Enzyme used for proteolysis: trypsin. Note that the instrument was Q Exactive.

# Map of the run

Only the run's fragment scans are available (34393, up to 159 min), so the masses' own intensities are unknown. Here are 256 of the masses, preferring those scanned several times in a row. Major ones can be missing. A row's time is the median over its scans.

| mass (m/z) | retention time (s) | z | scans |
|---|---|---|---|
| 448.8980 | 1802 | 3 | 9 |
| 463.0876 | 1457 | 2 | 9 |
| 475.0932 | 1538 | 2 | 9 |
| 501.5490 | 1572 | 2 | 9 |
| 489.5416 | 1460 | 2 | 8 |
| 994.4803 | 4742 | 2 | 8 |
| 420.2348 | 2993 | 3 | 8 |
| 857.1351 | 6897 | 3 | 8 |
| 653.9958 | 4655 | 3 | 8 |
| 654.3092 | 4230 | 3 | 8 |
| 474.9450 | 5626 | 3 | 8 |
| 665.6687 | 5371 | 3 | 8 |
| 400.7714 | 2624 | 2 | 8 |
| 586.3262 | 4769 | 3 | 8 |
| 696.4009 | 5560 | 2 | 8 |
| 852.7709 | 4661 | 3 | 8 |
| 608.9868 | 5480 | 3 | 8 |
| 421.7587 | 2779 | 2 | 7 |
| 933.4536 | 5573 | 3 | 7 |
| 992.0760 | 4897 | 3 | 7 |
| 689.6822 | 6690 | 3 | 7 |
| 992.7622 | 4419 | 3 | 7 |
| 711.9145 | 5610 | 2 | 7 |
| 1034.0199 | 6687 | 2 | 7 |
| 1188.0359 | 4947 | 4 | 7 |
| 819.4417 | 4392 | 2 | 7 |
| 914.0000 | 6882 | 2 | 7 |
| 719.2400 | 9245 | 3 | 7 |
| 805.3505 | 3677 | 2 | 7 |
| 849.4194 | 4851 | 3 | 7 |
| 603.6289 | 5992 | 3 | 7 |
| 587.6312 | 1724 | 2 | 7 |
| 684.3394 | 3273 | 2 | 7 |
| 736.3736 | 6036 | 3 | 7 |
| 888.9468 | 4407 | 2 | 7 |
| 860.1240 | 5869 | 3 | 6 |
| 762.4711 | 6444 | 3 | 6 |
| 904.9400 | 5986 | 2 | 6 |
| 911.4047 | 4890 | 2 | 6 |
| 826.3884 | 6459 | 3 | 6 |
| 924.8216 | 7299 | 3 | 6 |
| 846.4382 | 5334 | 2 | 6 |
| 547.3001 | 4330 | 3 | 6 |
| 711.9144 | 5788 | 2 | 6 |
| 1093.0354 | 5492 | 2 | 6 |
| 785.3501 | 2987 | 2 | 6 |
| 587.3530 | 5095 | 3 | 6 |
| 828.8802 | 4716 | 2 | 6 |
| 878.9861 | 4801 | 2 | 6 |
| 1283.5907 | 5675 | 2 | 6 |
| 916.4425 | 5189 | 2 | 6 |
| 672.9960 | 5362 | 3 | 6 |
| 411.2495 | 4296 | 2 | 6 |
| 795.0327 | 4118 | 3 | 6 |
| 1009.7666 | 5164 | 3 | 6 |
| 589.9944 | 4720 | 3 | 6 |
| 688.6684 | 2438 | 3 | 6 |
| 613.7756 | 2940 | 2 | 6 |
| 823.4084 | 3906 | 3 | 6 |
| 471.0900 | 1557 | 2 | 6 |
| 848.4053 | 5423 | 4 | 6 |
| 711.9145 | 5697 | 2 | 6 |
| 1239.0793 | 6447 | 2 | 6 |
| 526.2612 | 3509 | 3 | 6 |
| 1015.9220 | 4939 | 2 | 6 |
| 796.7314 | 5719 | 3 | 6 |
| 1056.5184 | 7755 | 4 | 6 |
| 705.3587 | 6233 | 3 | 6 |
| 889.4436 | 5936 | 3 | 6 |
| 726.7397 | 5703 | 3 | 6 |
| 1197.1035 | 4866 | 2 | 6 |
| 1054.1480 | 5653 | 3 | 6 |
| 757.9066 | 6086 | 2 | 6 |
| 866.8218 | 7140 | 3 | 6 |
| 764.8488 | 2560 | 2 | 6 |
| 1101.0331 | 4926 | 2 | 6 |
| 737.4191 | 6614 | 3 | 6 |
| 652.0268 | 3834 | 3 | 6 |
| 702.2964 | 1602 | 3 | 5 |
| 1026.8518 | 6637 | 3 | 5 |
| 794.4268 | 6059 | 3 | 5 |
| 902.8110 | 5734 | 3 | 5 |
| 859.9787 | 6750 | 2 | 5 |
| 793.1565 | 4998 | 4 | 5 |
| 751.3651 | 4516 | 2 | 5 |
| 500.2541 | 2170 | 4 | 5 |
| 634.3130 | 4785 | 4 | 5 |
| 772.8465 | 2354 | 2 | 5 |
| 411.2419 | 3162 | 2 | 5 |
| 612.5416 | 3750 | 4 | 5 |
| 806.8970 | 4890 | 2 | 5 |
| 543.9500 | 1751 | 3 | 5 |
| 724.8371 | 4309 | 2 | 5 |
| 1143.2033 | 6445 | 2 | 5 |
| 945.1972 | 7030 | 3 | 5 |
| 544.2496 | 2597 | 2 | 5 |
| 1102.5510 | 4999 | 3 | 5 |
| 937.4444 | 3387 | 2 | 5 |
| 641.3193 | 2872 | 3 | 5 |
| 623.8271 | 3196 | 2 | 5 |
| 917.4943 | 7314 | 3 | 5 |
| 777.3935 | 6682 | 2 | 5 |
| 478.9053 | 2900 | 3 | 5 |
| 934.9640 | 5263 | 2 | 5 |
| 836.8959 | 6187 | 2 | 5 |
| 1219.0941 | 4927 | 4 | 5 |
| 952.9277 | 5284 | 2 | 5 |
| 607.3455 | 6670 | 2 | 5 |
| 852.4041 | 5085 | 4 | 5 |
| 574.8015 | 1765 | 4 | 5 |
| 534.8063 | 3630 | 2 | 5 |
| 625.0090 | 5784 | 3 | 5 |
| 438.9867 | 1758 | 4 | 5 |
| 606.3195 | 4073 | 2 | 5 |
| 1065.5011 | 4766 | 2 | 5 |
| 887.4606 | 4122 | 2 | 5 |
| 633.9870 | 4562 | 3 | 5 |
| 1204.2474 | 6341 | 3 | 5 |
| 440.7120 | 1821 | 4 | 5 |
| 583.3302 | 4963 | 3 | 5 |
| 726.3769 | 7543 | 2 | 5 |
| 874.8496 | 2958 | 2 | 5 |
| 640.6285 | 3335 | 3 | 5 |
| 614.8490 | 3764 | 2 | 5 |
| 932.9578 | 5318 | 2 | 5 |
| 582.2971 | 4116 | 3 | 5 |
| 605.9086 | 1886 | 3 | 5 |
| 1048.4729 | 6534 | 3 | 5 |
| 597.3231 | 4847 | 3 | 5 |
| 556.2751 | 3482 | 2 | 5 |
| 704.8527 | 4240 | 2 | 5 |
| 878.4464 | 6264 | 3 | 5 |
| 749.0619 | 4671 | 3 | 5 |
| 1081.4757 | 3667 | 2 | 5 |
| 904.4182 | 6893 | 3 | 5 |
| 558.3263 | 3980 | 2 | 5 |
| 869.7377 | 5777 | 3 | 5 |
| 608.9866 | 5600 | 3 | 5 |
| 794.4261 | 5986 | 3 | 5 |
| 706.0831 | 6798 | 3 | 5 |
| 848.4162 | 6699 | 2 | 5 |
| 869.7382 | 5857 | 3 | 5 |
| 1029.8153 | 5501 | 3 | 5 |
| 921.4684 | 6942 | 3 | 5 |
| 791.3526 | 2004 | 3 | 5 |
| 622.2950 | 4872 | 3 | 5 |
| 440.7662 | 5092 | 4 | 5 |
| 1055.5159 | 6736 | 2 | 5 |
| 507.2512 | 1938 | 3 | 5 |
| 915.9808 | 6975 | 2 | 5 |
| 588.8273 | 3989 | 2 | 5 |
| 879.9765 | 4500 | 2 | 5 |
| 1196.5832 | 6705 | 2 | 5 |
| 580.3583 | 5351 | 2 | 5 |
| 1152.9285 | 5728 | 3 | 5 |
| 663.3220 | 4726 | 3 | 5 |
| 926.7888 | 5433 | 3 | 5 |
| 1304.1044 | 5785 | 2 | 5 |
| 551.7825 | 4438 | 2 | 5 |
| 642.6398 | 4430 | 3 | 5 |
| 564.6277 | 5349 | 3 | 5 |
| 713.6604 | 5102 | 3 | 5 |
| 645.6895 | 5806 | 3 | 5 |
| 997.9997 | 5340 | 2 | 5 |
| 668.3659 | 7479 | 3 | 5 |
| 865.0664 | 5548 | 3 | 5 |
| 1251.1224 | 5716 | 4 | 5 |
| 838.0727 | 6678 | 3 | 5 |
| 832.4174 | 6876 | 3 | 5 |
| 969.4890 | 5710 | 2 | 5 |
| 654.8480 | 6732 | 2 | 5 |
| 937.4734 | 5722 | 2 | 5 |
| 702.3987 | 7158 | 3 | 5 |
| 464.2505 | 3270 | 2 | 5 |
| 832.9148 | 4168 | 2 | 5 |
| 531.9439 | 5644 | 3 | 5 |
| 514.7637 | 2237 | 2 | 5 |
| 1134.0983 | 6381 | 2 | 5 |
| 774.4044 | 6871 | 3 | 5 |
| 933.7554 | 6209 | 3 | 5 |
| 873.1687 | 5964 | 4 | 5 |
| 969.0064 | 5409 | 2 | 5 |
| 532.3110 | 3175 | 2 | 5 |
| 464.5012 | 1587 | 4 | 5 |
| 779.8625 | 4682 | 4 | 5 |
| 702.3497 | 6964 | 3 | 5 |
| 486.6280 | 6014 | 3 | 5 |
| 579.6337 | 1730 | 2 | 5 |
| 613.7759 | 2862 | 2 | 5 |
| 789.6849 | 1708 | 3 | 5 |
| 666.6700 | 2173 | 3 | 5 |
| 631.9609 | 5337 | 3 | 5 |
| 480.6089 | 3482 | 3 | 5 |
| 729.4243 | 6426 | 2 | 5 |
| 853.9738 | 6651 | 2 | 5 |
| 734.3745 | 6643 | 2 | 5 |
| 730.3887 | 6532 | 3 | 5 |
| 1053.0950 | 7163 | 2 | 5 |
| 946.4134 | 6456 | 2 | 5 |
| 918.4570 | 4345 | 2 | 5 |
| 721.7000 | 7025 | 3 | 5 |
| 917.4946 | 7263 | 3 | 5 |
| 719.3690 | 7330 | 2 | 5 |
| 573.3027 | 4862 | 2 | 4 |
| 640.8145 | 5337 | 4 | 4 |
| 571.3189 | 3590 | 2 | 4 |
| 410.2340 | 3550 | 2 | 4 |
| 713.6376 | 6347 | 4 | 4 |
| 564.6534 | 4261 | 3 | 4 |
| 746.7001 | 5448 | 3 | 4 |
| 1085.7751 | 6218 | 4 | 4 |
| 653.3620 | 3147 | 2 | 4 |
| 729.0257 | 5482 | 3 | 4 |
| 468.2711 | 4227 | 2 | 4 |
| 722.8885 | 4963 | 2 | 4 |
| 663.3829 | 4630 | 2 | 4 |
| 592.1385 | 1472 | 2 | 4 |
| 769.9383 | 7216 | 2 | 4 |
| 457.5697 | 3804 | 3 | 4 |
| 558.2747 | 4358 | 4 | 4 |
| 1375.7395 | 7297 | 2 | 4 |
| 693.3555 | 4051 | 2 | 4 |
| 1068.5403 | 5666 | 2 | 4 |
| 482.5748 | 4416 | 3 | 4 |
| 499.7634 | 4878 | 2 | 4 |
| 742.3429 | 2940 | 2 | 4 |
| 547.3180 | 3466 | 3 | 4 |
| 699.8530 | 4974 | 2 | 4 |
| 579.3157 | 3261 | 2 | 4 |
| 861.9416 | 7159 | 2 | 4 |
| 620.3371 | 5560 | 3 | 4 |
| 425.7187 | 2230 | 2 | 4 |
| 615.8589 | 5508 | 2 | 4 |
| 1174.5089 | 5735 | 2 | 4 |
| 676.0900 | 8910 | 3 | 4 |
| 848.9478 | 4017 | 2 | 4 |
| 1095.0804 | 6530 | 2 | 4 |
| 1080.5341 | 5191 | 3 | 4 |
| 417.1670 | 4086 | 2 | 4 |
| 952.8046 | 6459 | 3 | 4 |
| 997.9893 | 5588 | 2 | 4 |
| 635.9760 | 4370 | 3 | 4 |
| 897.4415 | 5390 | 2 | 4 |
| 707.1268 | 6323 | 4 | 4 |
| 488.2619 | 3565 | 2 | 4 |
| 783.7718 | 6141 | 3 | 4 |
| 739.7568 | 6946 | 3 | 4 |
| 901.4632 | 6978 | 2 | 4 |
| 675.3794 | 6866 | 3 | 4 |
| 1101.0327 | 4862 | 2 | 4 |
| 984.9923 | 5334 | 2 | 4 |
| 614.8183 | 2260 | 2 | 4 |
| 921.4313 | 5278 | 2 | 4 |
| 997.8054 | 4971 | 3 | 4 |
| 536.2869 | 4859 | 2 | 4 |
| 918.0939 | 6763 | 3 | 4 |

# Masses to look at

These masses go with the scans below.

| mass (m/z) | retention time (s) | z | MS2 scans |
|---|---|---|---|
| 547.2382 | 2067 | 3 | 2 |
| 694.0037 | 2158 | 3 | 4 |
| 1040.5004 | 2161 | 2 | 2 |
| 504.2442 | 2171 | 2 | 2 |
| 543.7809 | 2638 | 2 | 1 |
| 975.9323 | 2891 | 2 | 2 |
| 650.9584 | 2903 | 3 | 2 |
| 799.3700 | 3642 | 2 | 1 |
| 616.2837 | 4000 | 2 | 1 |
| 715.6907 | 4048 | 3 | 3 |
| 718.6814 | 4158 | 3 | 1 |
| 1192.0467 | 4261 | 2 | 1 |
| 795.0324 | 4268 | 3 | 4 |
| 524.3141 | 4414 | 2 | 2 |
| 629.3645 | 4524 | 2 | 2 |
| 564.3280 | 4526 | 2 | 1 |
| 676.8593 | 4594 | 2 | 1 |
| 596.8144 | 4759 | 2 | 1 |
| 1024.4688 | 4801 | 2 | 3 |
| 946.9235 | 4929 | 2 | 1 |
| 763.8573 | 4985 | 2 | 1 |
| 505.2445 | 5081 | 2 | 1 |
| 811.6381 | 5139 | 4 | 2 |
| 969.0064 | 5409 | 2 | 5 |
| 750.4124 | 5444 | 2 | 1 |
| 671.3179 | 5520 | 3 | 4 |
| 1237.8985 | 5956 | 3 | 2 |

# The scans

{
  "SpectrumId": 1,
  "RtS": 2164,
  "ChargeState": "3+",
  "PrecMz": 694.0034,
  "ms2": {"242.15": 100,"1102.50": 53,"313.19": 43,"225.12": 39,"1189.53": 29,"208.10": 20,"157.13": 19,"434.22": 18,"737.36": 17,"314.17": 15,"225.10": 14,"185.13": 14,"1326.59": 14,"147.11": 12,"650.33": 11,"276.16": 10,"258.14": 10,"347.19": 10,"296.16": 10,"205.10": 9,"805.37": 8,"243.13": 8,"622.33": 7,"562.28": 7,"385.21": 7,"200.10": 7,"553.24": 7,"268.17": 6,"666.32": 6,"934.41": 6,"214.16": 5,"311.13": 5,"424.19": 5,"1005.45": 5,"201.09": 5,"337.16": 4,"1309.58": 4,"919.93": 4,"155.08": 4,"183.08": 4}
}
Potential peptides:
* LQAIEAQHSPAENEQSAEK | 99%
Labelled peaks:
147.11	y1
157.13	int. AI-CO
183.08	int. EA-H2O
185.13	int. AI
200.10	int. QA
201.09	int. EA
214.16	a2
225.10	int. HS
225.12	b2-NH3
242.15	b2
243.13	int. IE
258.14	y2-H2O
276.16	y2
296.16	b3-NH3
313.19	b3
314.17	int. AIE
337.16	y6-H2O(2+)
347.19	y3
385.21	int. AIEA
424.19	int. AQHS
434.22	y4
562.28	y5
805.37	y7
919.93	y17(2+)
934.41	y8
1005.45	y9
1102.50	y10
1189.53	y11
1309.58	y12-NH3
1326.59	y12

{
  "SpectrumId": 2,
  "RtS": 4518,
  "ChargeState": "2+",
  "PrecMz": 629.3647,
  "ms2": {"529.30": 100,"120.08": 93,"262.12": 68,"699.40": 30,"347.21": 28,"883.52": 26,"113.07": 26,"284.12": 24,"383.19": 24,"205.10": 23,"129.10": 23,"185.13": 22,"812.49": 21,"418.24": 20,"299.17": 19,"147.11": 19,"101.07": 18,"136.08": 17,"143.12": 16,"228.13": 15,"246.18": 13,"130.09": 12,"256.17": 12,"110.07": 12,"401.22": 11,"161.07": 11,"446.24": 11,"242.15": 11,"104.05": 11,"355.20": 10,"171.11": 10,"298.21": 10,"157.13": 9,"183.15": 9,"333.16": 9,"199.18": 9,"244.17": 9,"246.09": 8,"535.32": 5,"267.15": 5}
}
Potential peptides:
* FGGLAIAVPGEVK | 99%
Labelled peaks:
120.08	imm. F
129.10	y1-H2O
130.09	y1-NH3
143.12	int. GL-CO
147.11	y1
157.13	int. LA-CO
171.11	int. GL
185.13	int. LA
205.10	b2
228.13	int. GGL
242.15	int. GLA
246.18	y2
256.17	int. AIA
262.12	b3
284.12	int. PGE
298.21	int. LAI
299.17	int. GGLA
383.19	int. VPGE
418.24	a5
446.24	b5
529.30	y5
699.40	y7
812.49	y8
883.52	y9

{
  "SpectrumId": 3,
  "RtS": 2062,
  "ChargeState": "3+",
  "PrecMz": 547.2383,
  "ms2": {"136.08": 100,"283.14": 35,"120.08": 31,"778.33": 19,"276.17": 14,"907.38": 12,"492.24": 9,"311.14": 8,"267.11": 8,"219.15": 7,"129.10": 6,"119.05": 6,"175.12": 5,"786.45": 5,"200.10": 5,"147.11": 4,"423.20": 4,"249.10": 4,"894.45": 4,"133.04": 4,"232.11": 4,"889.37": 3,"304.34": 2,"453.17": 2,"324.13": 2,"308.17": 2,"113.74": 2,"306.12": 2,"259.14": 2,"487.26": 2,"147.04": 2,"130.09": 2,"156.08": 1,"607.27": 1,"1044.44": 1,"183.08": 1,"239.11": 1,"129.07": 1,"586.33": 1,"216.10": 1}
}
Potential peptides:
* YFVGEHEGNDSETR | 99%
Labelled peaks:
120.08	imm. F
136.08	imm. Y
175.12	y1
239.11	int. EH-CO
249.10	int. EH-H2O
259.14	y2-NH3
267.11	int. EH
276.17	y2
283.14	a2
306.12	int. GEH-H2O
311.14	b2
324.13	int. GEH
423.20	int. VGEH
453.17	int. GEHE
492.24	y4
607.27	y5
778.33	y7
889.37	y8-H2O
907.38	y8
1044.44	y9

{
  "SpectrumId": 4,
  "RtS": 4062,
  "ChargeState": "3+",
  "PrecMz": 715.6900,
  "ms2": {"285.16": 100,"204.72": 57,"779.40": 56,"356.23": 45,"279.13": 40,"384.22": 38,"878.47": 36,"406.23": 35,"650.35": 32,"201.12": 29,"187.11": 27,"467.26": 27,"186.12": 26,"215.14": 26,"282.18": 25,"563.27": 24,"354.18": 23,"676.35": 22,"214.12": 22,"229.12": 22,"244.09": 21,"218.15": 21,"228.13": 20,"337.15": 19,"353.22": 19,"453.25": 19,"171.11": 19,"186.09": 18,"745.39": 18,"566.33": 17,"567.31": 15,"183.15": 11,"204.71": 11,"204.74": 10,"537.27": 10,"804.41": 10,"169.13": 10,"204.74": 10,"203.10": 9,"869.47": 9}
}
Potential peptides:
* ITGSHTEINADGAVELMTSAK | 90%
Labelled peaks:
201.12	y2-NH3
215.14	b2
218.15	y2
228.13	int. GAV
244.09	int. ADG
406.23	y4
537.27	y5
650.35	y6
779.40	y7
878.47	y8

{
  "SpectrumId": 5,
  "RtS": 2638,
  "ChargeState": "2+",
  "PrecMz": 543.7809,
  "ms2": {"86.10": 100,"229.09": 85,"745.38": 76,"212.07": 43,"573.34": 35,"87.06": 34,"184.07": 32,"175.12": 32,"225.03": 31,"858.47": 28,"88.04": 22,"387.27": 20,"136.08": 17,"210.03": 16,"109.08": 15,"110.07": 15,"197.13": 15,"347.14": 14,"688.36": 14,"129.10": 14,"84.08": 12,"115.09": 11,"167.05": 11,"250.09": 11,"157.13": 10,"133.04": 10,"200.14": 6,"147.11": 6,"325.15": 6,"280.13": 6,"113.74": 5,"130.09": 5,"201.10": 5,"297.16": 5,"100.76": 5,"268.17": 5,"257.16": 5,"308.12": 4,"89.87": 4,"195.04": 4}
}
Potential peptides:
* NNIGEGGVAGAK | 90%
Labelled peaks:
84.08	imm. K-NH3
86.10	imm. L/I
87.06	a1
129.10	y1-H2O
130.09	y1-NH3
147.11	y1
200.14	y2-H2O
201.10	a2
212.07	b2-NH3
229.09	b2
257.16	y3-H2O
325.15	b3-NH3
688.36	y8
745.38	y9
858.47	y10

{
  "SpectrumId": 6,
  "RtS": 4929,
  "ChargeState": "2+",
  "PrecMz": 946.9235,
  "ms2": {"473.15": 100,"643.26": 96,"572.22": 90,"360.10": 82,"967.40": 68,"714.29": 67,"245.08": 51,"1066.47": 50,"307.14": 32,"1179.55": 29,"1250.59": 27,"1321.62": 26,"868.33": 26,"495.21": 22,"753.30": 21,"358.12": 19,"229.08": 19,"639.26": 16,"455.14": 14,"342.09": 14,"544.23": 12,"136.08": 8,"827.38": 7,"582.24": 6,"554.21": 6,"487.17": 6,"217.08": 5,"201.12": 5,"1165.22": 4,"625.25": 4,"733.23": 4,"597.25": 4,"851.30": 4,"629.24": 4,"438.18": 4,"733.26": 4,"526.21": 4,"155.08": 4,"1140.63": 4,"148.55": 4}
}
Potential peptides:
* (ac)-ADEDVAALVVDNGSGMC(cam)K | 99%
Labelled peaks:
217.08	int. DE-CO
229.08	b2
245.08	int. DE
307.14	y2
342.09	int. DED-H2O
358.12	b3
360.10	int. DED
438.18	y3
455.14	b4-H2O
473.15	b4
495.21	y4
544.23	a5
554.21	b5-H2O
572.22	b5
582.24	y5
625.25	b6-H2O
639.26	y6
643.26	b6
714.29	b7
753.30	y7
827.38	b8
851.30	y8-NH3
868.33	y8
967.40	y9
1066.47	y10
1179.55	y11
1250.59	y12
1321.62	y13

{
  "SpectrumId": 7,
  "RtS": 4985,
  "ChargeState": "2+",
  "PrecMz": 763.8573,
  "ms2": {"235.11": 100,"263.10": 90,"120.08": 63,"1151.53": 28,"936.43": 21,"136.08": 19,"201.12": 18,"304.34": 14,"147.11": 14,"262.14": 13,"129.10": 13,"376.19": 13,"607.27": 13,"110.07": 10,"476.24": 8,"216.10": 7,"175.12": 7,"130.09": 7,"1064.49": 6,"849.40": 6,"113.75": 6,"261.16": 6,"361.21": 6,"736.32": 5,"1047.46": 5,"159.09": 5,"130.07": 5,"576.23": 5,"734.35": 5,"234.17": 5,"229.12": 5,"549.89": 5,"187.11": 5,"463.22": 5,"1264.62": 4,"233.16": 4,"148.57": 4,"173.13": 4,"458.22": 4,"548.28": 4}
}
Potential peptides:
* DFLSQSLEMDVDK | 99%
Labelled peaks:
120.08	imm. F
129.10	y1-H2O
130.09	y1-NH3
147.11	y1
173.13	int. LS-CO
201.12	int. LS
216.10	int. SQ
233.16	int. FL-CO
235.11	a2
261.16	int. FL
262.14	y2
263.10	b2
361.21	y3
376.19	b3
458.22	y4-H2O
463.22	b4
476.24	y4
607.27	y5
736.32	y6
849.40	y7
936.43	y8
1047.46	y9-NH3
1064.49	y9
1151.53	y10
1264.62	y11

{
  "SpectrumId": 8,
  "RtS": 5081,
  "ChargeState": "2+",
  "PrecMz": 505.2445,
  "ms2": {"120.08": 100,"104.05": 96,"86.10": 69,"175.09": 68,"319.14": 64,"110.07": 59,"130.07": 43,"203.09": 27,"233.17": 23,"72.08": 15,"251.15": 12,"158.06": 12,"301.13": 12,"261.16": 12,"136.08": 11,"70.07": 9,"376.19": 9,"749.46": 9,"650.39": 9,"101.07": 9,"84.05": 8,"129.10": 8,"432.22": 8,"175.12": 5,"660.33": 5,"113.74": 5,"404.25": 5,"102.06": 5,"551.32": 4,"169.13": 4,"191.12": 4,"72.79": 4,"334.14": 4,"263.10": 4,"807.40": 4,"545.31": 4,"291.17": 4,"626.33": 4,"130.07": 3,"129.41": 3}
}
Potential peptides:
* MAFDILHY | 99%
Labelled peaks:
86.10	imm. L/I
104.05	imm. M
110.07	imm. H
120.08	imm. F
136.08	imm. Y
175.09	a2
203.09	b2
251.15	int. LH
263.10	int. FD
301.13	y2-H2O
319.14	y2
334.14	int. AFD
376.19	int. FDI
432.22	y3
545.31	y4
660.33	y5
807.40	y6

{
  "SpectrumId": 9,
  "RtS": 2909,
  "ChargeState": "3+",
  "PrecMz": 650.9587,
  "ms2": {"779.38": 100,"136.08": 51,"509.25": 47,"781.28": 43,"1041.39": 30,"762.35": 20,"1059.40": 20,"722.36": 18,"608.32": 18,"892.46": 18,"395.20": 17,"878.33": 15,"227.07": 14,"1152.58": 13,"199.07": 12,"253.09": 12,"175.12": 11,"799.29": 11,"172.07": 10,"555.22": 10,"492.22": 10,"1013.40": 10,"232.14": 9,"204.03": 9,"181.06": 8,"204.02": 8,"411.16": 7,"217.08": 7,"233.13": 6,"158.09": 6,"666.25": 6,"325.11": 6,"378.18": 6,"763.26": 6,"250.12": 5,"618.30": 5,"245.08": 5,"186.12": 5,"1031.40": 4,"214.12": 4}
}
Potential peptides:
* EDGSGTHDPYIGNVNYGR | 99%
Labelled peaks:
136.08	imm. Y
158.09	y1-NH3
172.07	int. GN
175.12	y1
186.12	int. NV-CO
214.12	int. NV
217.08	a2
227.07	b2-H2O
232.14	y2
245.08	b2
253.09	int. HD
378.18	y3-NH3
395.20	y3
411.16	int. GTHD
492.22	y4-NH3
509.25	y4
608.32	y5
666.25	b7-H2O
722.36	y6
762.35	y7-NH3
779.38	y7
781.28	b8-H2O
799.29	b8
878.33	b9-H2O
892.46	y8
1031.40	a10
1041.39	b10-H2O
1059.40	b10
1152.58	y10

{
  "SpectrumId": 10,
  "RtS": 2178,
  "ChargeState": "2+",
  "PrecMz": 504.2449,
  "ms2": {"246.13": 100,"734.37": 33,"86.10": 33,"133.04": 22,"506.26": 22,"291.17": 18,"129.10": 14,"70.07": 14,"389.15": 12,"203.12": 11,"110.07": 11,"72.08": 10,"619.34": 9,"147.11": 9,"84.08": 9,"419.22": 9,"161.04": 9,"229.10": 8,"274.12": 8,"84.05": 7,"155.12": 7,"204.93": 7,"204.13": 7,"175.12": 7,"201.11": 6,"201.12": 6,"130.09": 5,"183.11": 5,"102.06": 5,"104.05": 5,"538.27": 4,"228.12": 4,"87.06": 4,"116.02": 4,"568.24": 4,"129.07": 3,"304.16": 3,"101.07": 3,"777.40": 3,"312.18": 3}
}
Potential peptides: unknown

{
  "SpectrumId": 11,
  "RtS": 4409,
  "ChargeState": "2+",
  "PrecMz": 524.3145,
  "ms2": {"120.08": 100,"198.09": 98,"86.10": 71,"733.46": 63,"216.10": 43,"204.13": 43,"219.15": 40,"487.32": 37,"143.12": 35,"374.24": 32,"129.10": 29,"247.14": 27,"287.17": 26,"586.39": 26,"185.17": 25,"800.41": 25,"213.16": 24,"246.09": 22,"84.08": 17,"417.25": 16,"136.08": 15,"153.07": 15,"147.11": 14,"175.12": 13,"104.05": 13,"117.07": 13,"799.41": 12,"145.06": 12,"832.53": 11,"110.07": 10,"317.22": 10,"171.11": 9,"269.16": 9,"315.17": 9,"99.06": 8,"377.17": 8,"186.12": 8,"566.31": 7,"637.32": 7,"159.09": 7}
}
Potential peptides:
* GSAVFVLGIGK | 99%
Labelled peaks:
84.08	imm. K-NH3
86.10	imm. L/I
117.07	a2
120.08	imm. F
129.10	y1-H2O
143.12	int. AV-CO
145.06	b2
147.11	y1
171.11	int. AV
185.17	int. VL-CO
186.12	y2-H2O
198.09	b3-H2O
204.13	y2
213.16	int. VL
216.10	b3
219.15	int. VF-CO
247.14	int. VF
287.17	a4
315.17	b4
317.22	y3
374.24	y4
417.25	int. AVFV
487.32	y5
586.39	y6
733.46	y7
832.53	y8

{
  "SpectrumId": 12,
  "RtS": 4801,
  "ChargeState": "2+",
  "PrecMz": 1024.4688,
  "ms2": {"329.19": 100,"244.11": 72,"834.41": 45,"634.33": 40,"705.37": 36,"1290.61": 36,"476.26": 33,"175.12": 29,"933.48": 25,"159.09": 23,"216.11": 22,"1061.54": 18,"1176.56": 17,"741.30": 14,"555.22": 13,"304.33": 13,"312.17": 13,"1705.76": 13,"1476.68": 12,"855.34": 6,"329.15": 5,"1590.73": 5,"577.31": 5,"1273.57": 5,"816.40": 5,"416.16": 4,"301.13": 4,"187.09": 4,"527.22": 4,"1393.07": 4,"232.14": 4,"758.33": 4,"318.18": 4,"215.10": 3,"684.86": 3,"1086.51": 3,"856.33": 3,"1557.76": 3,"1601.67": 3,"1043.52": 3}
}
Potential peptides:
* GWVDNWNDQVEAGTFPGR | 99%
Labelled peaks:
159.09	imm. W
175.12	y1
215.10	int. VD
216.11	a2
232.14	y2
244.11	b2
301.13	int. NW
312.17	y3-NH3
329.15	int. VDN
329.19	y3
416.16	int. DNW
476.26	y4
555.22	b5-NH3
577.31	y5
634.33	y6
705.37	y7
741.30	b6-NH3
758.33	b6
816.40	y8-H2O
834.41	y8
855.34	b7-NH3
933.48	y9
1043.52	y10-H2O
1061.54	y10
1176.56	y11
1273.57	y12-NH3
1290.61	y12
1476.68	y13
1590.73	y14
1705.76	y15

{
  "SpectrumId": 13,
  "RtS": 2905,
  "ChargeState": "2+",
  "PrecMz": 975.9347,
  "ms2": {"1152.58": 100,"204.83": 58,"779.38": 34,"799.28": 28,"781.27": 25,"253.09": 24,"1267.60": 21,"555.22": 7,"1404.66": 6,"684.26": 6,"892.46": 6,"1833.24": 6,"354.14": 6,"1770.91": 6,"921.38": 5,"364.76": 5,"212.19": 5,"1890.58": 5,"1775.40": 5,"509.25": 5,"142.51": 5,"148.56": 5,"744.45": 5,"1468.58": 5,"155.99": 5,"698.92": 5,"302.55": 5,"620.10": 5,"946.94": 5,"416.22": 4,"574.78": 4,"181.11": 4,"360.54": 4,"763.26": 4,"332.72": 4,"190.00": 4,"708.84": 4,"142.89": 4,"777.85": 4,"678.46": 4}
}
The same neutral mass as scan 9, in a different charge state and at about the same time. The peaks in common include that scan's b8, y4, y7, y8 and y10.
Potential peptides:
* EDGSGTHDPYIGNVNYGR | 90%
Labelled peaks:
253.09	int. HD
354.14	int. THD
509.25	y4
684.26	b7
779.38	y7
781.27	b8-H2O
799.28	b8
892.46	y8
1152.58	y10
1267.60	y11
1404.66	y12

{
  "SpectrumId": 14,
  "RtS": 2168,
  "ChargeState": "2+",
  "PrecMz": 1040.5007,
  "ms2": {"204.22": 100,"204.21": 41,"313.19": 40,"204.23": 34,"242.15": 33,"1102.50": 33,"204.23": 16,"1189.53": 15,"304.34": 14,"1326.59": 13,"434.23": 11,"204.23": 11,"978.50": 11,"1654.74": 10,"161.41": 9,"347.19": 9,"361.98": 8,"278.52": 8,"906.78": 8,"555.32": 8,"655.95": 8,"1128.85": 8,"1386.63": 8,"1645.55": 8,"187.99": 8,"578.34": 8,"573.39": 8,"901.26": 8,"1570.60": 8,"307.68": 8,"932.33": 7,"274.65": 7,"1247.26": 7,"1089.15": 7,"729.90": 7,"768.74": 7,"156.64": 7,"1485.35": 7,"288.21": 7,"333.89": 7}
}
The same neutral mass as scan 1, at another charge and at about the same time. The peaks in common include that scan's b2, b3, y3, y4, y10, y11 and y12.
Potential peptides:
* LQAIEAQHSPAENEQSAEK | 99%
Labelled peaks:
242.15	b2
313.19	b3
347.19	y3
434.23	y4
555.32	b5
978.50	b9
1102.50	y10
1189.53	y11
1326.59	y12
1654.74	y15

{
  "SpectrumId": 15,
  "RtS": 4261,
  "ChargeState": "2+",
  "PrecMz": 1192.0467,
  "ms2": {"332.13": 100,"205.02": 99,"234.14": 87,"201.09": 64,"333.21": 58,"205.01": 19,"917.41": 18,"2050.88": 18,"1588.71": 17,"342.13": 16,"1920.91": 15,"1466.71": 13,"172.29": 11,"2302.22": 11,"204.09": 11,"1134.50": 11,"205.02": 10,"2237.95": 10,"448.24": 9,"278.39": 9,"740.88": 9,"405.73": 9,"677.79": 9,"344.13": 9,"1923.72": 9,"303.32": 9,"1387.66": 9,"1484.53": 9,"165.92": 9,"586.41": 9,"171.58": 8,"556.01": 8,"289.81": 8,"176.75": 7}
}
Potential peptides:
* AEMMPDELPDRSEVTSFDVSK | 90%
Labelled peaks:
201.09	b2
234.14	y2
332.13	b3
333.21	y3
342.13	int. PDE
344.13	int. MPD
448.24	y4
677.79	b12-H2O(2+)
1466.71	y13
1920.91	y17
2050.88	b18

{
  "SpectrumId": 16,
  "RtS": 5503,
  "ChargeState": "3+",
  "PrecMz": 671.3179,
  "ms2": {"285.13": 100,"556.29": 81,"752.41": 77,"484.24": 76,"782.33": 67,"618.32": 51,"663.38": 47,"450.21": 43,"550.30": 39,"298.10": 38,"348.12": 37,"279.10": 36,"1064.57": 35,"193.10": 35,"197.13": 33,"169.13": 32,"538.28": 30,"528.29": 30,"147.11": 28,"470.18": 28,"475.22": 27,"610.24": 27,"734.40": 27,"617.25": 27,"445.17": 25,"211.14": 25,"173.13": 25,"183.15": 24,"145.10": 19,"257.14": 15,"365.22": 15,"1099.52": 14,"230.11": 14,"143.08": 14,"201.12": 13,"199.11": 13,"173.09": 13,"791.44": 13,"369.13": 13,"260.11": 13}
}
Potential peptides:
* FHTGLPVYDSITAC(cam)HFF | 90%
Labelled peaks:
257.14	a2
285.13	b2
369.13	int. AC(cam)H
445.17	int. C(cam)HF
450.21	y3
470.18	int. TAC(cam)H
475.22	int. PVYD
528.29	a5
538.28	b5-H2O
556.29	b5
610.24	y4
734.40	b7-H2O
752.41	b7
782.33	y6
1099.52	b10-H2O

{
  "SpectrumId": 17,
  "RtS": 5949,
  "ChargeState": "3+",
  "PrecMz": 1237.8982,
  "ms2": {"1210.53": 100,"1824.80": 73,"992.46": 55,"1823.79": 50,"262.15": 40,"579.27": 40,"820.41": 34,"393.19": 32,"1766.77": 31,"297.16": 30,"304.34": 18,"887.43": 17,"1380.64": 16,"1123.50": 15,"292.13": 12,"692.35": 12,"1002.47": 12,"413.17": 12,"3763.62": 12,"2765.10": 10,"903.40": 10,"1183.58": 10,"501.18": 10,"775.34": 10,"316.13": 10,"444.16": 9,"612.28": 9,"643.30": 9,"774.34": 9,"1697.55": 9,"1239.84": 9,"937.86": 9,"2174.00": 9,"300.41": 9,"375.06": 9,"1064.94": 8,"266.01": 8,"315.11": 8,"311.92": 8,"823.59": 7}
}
Potential peptides:
* IAGTNAEVMPAQWEYQVGPC(cam)EGISMGDQLWMSR | 90%
Labelled peaks:
262.15	y2
292.13	int. YQ
297.16	int. PAQ
315.11	int. GPC(cam)
316.13	int. WE
393.19	y3
444.16	int. GPC(cam)E
579.27	y4
612.28	int. PAQWE
692.35	y5
775.34	int. PAQWEY
820.41	y6
887.43	b9
903.40	y16-H2O(2+)
992.46	y8
1123.50	y9
1183.58	b12
1210.53	y10
1380.64	y12
1766.77	y15
1823.79	y16
1824.80	y16 13C

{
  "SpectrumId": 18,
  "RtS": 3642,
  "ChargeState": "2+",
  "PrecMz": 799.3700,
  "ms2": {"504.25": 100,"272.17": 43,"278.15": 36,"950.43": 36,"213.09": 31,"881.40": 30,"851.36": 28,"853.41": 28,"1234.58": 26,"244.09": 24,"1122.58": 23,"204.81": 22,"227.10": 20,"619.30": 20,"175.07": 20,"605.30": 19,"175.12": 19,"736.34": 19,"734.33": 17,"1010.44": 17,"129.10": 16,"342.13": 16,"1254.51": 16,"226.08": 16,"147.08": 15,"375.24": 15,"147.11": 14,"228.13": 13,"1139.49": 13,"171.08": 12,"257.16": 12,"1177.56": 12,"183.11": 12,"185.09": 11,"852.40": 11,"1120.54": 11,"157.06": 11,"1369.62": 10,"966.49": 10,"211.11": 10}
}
Potential peptides:
* SSSTGGGLVDMTPEMK with an M+1 precursor | 99%
Labelled peaks:
129.10	y1-H2O
147.08	a2
147.11	y1
157.06	b2-H2O
175.07	b2
227.10	int. PE
228.13	int. GGL
244.09	b3-H2O
278.15	y2
504.25	y4
605.30	y5
736.34	y6
851.36	y7
950.43	y8
1120.54	y10
1177.56	y11
1234.58	y12

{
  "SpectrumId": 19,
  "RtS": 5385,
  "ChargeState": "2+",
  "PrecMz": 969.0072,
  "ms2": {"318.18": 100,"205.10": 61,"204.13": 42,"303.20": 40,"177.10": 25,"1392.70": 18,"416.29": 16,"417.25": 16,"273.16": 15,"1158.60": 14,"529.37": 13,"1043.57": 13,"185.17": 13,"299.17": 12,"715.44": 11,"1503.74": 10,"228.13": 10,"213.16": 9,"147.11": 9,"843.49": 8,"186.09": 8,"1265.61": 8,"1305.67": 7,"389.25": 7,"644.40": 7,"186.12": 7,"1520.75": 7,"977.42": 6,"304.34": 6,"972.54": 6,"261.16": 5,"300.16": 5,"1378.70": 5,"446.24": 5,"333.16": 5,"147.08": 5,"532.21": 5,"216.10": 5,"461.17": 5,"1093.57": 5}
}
Potential peptides:
* NAILFLGDGMSVTTVTAAR | 55%
Labelled peaks:
186.09	b2
299.17	b3
1093.57	y11
1265.61	y13
1378.70	y14

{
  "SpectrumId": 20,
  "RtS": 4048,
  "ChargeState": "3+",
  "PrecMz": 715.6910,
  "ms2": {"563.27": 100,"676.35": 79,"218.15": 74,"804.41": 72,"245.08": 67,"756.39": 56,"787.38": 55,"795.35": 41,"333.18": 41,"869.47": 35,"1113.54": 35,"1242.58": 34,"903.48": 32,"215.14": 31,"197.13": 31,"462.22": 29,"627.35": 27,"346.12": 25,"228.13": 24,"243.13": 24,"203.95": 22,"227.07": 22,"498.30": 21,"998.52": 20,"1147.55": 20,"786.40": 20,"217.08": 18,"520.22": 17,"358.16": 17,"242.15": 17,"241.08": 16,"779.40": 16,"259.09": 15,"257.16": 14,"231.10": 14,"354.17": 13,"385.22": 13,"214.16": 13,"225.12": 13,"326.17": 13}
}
Same precursor as scan 4 and at about the same time. Shared peaks include that scan's b2, y2 and y7.
Potential peptides:
* ITGSHTEINADGAVELMTSAK | 60%
Labelled peaks:
197.13	b2-H2O
215.14	b2
218.15	y2
779.40	y7

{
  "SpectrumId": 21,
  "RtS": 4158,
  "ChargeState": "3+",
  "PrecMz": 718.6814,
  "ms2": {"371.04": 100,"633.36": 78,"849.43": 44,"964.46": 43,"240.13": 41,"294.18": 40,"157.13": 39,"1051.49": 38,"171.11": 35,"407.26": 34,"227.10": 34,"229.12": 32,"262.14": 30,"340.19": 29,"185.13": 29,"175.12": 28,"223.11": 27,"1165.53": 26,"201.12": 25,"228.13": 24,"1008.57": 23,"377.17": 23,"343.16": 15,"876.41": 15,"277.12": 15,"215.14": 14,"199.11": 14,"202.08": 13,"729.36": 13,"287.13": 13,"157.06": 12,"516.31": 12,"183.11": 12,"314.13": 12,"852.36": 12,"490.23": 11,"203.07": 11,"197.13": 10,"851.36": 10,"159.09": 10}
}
Potential peptides:
* EKFENVELNSDESPELFK | 90%
Labelled peaks:
240.13	b2-H2O
294.18	y2
314.13	int. ESP
340.19	int. PEL
343.16	int. ENV
407.26	y3
490.23	int. FENV
633.36	y5
729.36	b6-H2O
849.43	y7
876.41	b7
964.46	y8
1051.49	y9
1165.53	y10

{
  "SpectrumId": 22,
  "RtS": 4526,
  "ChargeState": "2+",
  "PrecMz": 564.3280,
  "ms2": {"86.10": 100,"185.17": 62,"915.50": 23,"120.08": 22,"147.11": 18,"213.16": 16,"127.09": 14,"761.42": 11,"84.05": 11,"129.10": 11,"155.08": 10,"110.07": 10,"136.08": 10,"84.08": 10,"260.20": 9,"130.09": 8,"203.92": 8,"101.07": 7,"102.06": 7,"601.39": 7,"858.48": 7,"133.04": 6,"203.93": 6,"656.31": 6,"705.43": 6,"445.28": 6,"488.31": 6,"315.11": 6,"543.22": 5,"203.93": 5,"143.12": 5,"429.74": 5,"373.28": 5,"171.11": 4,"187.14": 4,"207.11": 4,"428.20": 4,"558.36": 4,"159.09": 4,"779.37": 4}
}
Potential peptides:
* VLGPC(cam)IDILK | 99%
Labelled peaks:
84.08	imm. K-NH3
86.10	imm. L/I
127.09	int. GP-CO
129.10	y1-H2O
130.09	y1-NH3
133.04	imm. C(cam)
143.12	int. LG-CO
147.11	y1
155.08	int. GP
171.11	int. LG
185.17	a2
213.16	b2
260.20	y2
315.11	int. GPC(cam)
373.28	y3
428.20	int. LGPC(cam)
429.74	y7(2+)
488.31	y4
601.39	y5
761.42	y6
858.48	y7
915.50	y8

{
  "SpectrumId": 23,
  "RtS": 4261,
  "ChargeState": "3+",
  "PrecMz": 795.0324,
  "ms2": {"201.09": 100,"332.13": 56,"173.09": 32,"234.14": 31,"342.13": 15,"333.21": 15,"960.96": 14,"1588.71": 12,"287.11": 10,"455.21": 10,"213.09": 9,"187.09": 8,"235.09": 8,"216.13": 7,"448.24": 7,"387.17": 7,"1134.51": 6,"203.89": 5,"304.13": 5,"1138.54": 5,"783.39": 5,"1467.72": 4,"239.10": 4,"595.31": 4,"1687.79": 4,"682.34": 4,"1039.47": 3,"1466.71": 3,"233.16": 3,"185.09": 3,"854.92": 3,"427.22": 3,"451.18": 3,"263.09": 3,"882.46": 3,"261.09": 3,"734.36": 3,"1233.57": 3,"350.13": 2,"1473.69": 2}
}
Same neutral mass as scan 15, in a different charge state and at about the same time. Shared peaks include that scan's b2, b3, y2, y3, y4 and y13.
Potential peptides:
* AEMMPDELPDRSEVTSFDVSK | 99%
Labelled peaks:
173.09	a2
185.09	int. PD-CO
201.09	b2
213.09	int. PD
216.13	y2-H2O
234.14	y2
235.09	int. MM-CO
261.09	int. EM
263.09	int. MM
304.13	a3
332.13	b3
333.21	y3
342.13	int. PDE
350.13	int. SFD
448.24	y4
451.18	int. TSFD
455.21	int. PDEL
595.31	y5
682.34	y6
783.39	y7
854.92	y15(2+)
882.46	y8
960.96	y17(2+)
1466.71	y13
1467.72	y13 13C

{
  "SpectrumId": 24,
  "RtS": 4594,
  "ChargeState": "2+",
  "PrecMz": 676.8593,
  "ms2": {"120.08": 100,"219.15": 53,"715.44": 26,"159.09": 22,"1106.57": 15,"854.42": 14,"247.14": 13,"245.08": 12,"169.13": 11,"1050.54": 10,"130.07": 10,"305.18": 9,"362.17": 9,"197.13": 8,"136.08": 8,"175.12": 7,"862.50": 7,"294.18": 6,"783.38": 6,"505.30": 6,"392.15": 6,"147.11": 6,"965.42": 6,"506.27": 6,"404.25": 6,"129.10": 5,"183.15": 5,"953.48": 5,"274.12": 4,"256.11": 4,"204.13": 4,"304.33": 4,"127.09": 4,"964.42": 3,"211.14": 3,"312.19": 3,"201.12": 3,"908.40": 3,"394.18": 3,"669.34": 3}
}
Potential peptides:
* FVDEFPLTVTGK | 99%
Labelled peaks:
120.08	imm. F
129.10	y1-H2O
147.11	y1
183.15	int. PL-CO
201.12	int. TV
204.13	y2
211.14	int. PL
219.15	a2
245.08	int. DE
247.14	b2
294.18	int. PLT-H2O
305.18	y3
312.19	int. PLT
362.17	b3
392.15	int. DEF
404.25	y4
505.30	y5
715.44	y7
862.50	y8
1106.57	y10

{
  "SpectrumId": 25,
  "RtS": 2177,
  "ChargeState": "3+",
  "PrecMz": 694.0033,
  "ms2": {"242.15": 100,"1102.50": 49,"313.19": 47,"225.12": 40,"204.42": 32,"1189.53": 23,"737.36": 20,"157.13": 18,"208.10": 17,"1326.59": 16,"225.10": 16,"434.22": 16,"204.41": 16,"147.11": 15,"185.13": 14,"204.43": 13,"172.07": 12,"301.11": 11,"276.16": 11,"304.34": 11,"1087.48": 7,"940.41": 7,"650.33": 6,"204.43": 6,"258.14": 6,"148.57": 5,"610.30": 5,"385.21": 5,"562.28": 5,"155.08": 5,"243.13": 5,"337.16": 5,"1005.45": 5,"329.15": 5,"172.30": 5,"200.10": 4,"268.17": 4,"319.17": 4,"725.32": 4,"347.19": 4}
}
Same precursor as scan 1 and at about the same time. Shared peaks include scan 1's y2, y3, y4, y5, y9, y10, y11 and y12.
Potential peptides:
* LQAIEAQHSPAENEQSAEK | 99%
Labelled peaks:
147.11	y1
157.13	int. AI-CO
185.13	int. AI
200.10	int. QA
225.10	int. HS
225.12	b2-NH3
242.15	b2
243.13	int. IE
258.14	y2-H2O
276.16	y2
313.19	b3
329.15	int. EAQ
337.16	y6-H2O(2+)
347.19	y3
385.21	int. AIEA
434.22	y4
562.28	y5
1005.45	y9
1102.50	y10
1189.53	y11
1326.59	y12
Looks chimeric with: NGEFSQDYQGSR, charge 2, m/z 694.30; its peaks: b2 172.07, b3 301.11, y3 319.17, y5 610.30, y6 725.32, y8 940.41, y9 1087.48

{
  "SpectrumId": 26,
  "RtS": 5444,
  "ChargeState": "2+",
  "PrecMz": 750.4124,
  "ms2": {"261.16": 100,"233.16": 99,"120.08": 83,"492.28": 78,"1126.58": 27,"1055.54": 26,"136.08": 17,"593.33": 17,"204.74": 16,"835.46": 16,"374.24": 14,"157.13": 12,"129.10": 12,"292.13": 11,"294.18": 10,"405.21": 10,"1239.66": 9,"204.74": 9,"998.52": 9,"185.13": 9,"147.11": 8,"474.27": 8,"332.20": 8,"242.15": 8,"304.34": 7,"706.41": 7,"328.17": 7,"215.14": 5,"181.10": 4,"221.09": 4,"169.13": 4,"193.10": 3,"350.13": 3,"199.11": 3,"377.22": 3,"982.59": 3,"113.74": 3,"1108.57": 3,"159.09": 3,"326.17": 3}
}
Potential peptides:
* LFLAGYELTPTFK | 99%
Labelled peaks:
120.08	imm. F
129.10	y1-H2O
136.08	imm. Y
147.11	y1
157.13	int. LA-CO
181.10	int. TP-H2O
185.13	int. LA
193.10	int. GY-CO
199.11	int. TP
215.14	int. LT
221.09	int. GY
233.16	a2
242.15	int. LAG
261.16	b2
292.13	int. AGY
294.18	y2
332.20	int. FLA
350.13	int. GYE
374.24	b3
377.22	y3-H2O
405.21	int. LAGY
474.27	y4-H2O
492.28	y4
593.33	y5
706.41	y6
835.46	y7
998.52	y8
1055.54	y9
1108.57	y10-H2O
1126.58	y10
1239.66	y11

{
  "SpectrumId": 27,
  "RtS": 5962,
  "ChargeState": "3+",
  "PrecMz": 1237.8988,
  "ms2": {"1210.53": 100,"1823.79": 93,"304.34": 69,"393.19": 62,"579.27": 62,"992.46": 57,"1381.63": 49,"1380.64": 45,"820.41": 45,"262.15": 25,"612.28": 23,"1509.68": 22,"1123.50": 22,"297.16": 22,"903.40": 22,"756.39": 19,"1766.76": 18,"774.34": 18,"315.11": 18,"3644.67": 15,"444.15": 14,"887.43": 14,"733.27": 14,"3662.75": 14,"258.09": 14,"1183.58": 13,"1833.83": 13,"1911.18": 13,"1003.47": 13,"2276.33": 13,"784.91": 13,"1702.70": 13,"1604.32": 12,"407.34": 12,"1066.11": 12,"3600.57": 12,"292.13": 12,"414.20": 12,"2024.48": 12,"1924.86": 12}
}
The same precursor as scan 17 and at about the same time. Shared peaks include that scan's y4, y6, y8, y9, y10, y12, y15 and y16.
Potential peptides:
* IAGTNAEVMPAQWEYQVGPC(cam)EGISMGDQLWMSR | 90%
Labelled peaks:
258.09	int. PC(cam)
262.15	y2
292.13	int. YQ
297.16	int. PAQ
315.11	int. GPC(cam)
393.19	y3
414.20	int. NAEV
444.15	int. GPC(cam)E
579.27	y4
612.28	int. PAQWE
756.39	b8
820.41	y6
887.43	b9
903.40	y16-H2O(2+)
992.46	y8
1123.50	y9
1183.58	b12
1210.53	y10
1380.64	y12
1381.63	y12 13C
1509.68	y13
1766.76	y15
1823.79	y16

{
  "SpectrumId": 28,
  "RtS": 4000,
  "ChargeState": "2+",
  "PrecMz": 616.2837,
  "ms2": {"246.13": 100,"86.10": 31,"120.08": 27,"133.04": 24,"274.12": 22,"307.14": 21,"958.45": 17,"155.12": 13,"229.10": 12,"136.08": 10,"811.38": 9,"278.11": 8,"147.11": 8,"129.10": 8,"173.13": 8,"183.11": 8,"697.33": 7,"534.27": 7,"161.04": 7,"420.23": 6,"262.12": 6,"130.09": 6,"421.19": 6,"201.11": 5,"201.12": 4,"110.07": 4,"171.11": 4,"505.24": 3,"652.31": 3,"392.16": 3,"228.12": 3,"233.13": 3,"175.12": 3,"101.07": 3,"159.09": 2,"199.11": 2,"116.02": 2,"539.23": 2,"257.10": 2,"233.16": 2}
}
Potential peptides:
* C(cam)LFNYNLC(cam)K | 99%
Labelled peaks:
86.10	imm. L/I
120.08	imm. F
129.10	y1-H2O
130.09	y1-NH3
133.04	a1
136.08	imm. Y
147.11	y1
246.13	a2
262.12	int. FN
274.12	b2
278.11	int. NY
307.14	y2
392.16	int. NYN
420.23	y3
421.19	b3
505.24	int. NYNL
534.27	y4
539.23	int. FNYN
697.33	y5
811.38	y6
958.45	y7

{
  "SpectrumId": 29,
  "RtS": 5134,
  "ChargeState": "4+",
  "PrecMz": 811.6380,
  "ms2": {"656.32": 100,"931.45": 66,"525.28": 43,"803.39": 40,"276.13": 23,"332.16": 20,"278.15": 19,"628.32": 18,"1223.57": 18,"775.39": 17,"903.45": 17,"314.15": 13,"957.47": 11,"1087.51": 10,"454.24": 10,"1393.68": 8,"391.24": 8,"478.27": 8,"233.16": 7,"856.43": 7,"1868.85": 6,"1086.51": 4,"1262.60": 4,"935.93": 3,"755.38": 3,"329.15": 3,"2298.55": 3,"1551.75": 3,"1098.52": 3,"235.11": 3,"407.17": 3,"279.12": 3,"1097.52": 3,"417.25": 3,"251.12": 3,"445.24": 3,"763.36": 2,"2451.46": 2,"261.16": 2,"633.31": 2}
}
Potential peptides:
* RAPEAMFQPSFLGMESAGIHETTYNSIMK | 99%
Labelled peaks:
233.16	int. FL-CO
235.11	int. SF
251.12	int. MF-CO
261.16	int. FL
276.13	int. FQ
278.15	y2
279.12	int. MF
314.15	int. PSF-H2O
332.16	int. PSF
391.24	y3
407.17	int. MFQ
445.24	int. PSFL
454.24	b4
478.27	y4
525.28	b5
628.32	a6
633.31	int. PSFLGM
656.32	b6
755.38	y6
775.39	a7
803.39	b7
856.43	y7
903.45	a8
931.45	b8
957.47	y8
1086.51	y9
1097.52	b10-H2O
1098.52	b10-H2O 13C
1223.57	y10
1262.60	b11
1393.68	y12
1551.75	y14
1868.85	y17

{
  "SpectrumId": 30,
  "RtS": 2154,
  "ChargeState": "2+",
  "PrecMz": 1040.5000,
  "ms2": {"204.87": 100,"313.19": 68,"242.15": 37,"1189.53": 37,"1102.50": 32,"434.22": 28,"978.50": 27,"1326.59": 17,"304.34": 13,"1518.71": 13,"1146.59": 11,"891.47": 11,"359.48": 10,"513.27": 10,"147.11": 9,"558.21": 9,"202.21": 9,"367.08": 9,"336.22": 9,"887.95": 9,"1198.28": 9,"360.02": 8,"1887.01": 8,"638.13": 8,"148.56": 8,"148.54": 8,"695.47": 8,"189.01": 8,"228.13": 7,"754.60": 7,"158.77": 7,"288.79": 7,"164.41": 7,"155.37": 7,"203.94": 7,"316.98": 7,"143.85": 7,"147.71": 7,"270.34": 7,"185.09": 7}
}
The same precursor as scan 14 and at about the same time. The peaks in common include that scan's b2, b3, b9, y4, y10, y11 and y12.
Potential peptides:
* LQAIEAQHSPAENEQSAEK | 99%
Labelled peaks:
147.11	y1
185.09	int. SP
242.15	b2
313.19	b3
434.22	y4
891.47	b8
978.50	b9
1102.50	y10
1146.59	b11
1189.53	y11
1326.59	y12
1518.71	b14

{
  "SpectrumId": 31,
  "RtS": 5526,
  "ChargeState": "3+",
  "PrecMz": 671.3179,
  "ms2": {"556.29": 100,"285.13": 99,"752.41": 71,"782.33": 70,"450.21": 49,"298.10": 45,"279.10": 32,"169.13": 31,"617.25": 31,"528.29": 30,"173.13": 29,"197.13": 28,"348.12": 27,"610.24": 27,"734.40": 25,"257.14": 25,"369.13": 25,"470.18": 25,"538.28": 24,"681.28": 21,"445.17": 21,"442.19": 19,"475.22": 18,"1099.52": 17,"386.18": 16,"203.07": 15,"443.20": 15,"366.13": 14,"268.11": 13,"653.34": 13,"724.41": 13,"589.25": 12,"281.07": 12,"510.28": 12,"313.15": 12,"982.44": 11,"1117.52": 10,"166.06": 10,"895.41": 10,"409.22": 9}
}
The same precursor as scan 16 and at about the same time. Recurring here: that scan's b2, b5, b7, y3, y4 and y6.
Potential peptides:
* FHTGLPVYDSITAC(cam)HFF | 99%
Labelled peaks:
169.13	int. PV-CO
197.13	int. PV
203.07	int. DS
257.14	a2
279.10	int. YD
285.13	b2
298.10	int. C(cam)H
313.15	y2
348.12	int. YDS-H2O
366.13	int. YDS
369.13	int. AC(cam)H
386.18	b3
409.22	int. HTGL
443.20	b4
445.17	int. C(cam)HF
450.21	y3
470.18	int. TAC(cam)H
475.22	int. PVYD
528.29	a5
538.28	b5-H2O
556.29	b5
610.24	y4
653.34	b6
681.28	y5
724.41	a7
734.40	b7-H2O
752.41	b7
782.33	y6
895.41	y7
982.44	y8
1099.52	b10-H2O
1117.52	b10

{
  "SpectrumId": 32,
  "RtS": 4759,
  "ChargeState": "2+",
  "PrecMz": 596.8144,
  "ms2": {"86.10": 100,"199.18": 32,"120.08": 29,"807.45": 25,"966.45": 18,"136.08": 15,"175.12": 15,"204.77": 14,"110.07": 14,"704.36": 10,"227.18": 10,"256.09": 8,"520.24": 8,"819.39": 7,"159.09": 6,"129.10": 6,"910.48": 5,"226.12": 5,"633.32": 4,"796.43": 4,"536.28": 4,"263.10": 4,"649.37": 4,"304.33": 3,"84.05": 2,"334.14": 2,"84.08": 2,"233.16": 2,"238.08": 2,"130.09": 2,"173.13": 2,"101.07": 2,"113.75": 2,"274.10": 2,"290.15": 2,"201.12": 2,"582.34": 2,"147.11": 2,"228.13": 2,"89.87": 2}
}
Potential peptides:
* LLFDALTEDR | 99%
Labelled peaks:
84.05	imm. E-H2O
86.10	imm. L/I
120.08	imm. F
175.12	y1
199.18	a2
227.18	b2
263.10	int. FD
290.15	y2
334.14	int. FDA
520.24	y4
633.32	y5
704.36	y6
819.39	y7
966.45	y8

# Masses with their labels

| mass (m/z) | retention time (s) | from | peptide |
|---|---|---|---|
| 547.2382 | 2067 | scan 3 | YFVGEHEGNDSETR |
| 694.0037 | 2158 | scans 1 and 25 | LQAIEAQHSPAENEQSAEK |
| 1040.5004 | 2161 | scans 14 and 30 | LQAIEAQHSPAENEQSAEK |
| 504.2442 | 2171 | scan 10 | unassigned |
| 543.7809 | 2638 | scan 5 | NNIGEGGVAGAK |
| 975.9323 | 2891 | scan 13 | EDGSGTHDPYIGNVNYGR |
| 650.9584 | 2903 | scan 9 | EDGSGTHDPYIGNVNYGR |
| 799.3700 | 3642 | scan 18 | SSSTGGGLVDMTPEMK with an M+1 precursor |
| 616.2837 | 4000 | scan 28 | C(cam)LFNYNLC(cam)K |
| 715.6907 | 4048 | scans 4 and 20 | ITGSHTEINADGAVELMTSAK |
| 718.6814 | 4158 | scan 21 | EKFENVELNSDESPELFK |
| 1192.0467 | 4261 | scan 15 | AEMMPDELPDRSEVTSFDVSK |
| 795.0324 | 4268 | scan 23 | AEMMPDELPDRSEVTSFDVSK |
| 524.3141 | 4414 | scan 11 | GSAVFVLGIGK |
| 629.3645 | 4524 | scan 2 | FGGLAIAVPGEVK |
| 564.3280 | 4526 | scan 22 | VLGPC(cam)IDILK |
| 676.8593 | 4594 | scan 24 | FVDEFPLTVTGK |
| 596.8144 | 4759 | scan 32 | LLFDALTEDR |
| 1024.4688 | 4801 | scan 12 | GWVDNWNDQVEAGTFPGR |
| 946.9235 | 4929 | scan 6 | (ac)-ADEDVAALVVDNGSGMC(cam)K |
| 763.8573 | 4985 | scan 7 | DFLSQSLEMDVDK |
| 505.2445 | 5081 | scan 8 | MAFDILHY |
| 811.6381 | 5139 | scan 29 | RAPEAMFQPSFLGMESAGIHETTYNSIMK |
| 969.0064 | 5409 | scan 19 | NAILFLGDGMSVTTVTAAR (uncertain) |
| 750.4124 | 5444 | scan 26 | LFLAGYELTPTFK |
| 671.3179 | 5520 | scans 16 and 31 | FHTGLPVYDSITAC(cam)HFF |
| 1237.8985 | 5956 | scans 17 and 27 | IAGTNAEVMPAQWEYQVGPC(cam)EGISMGDQLWMSR |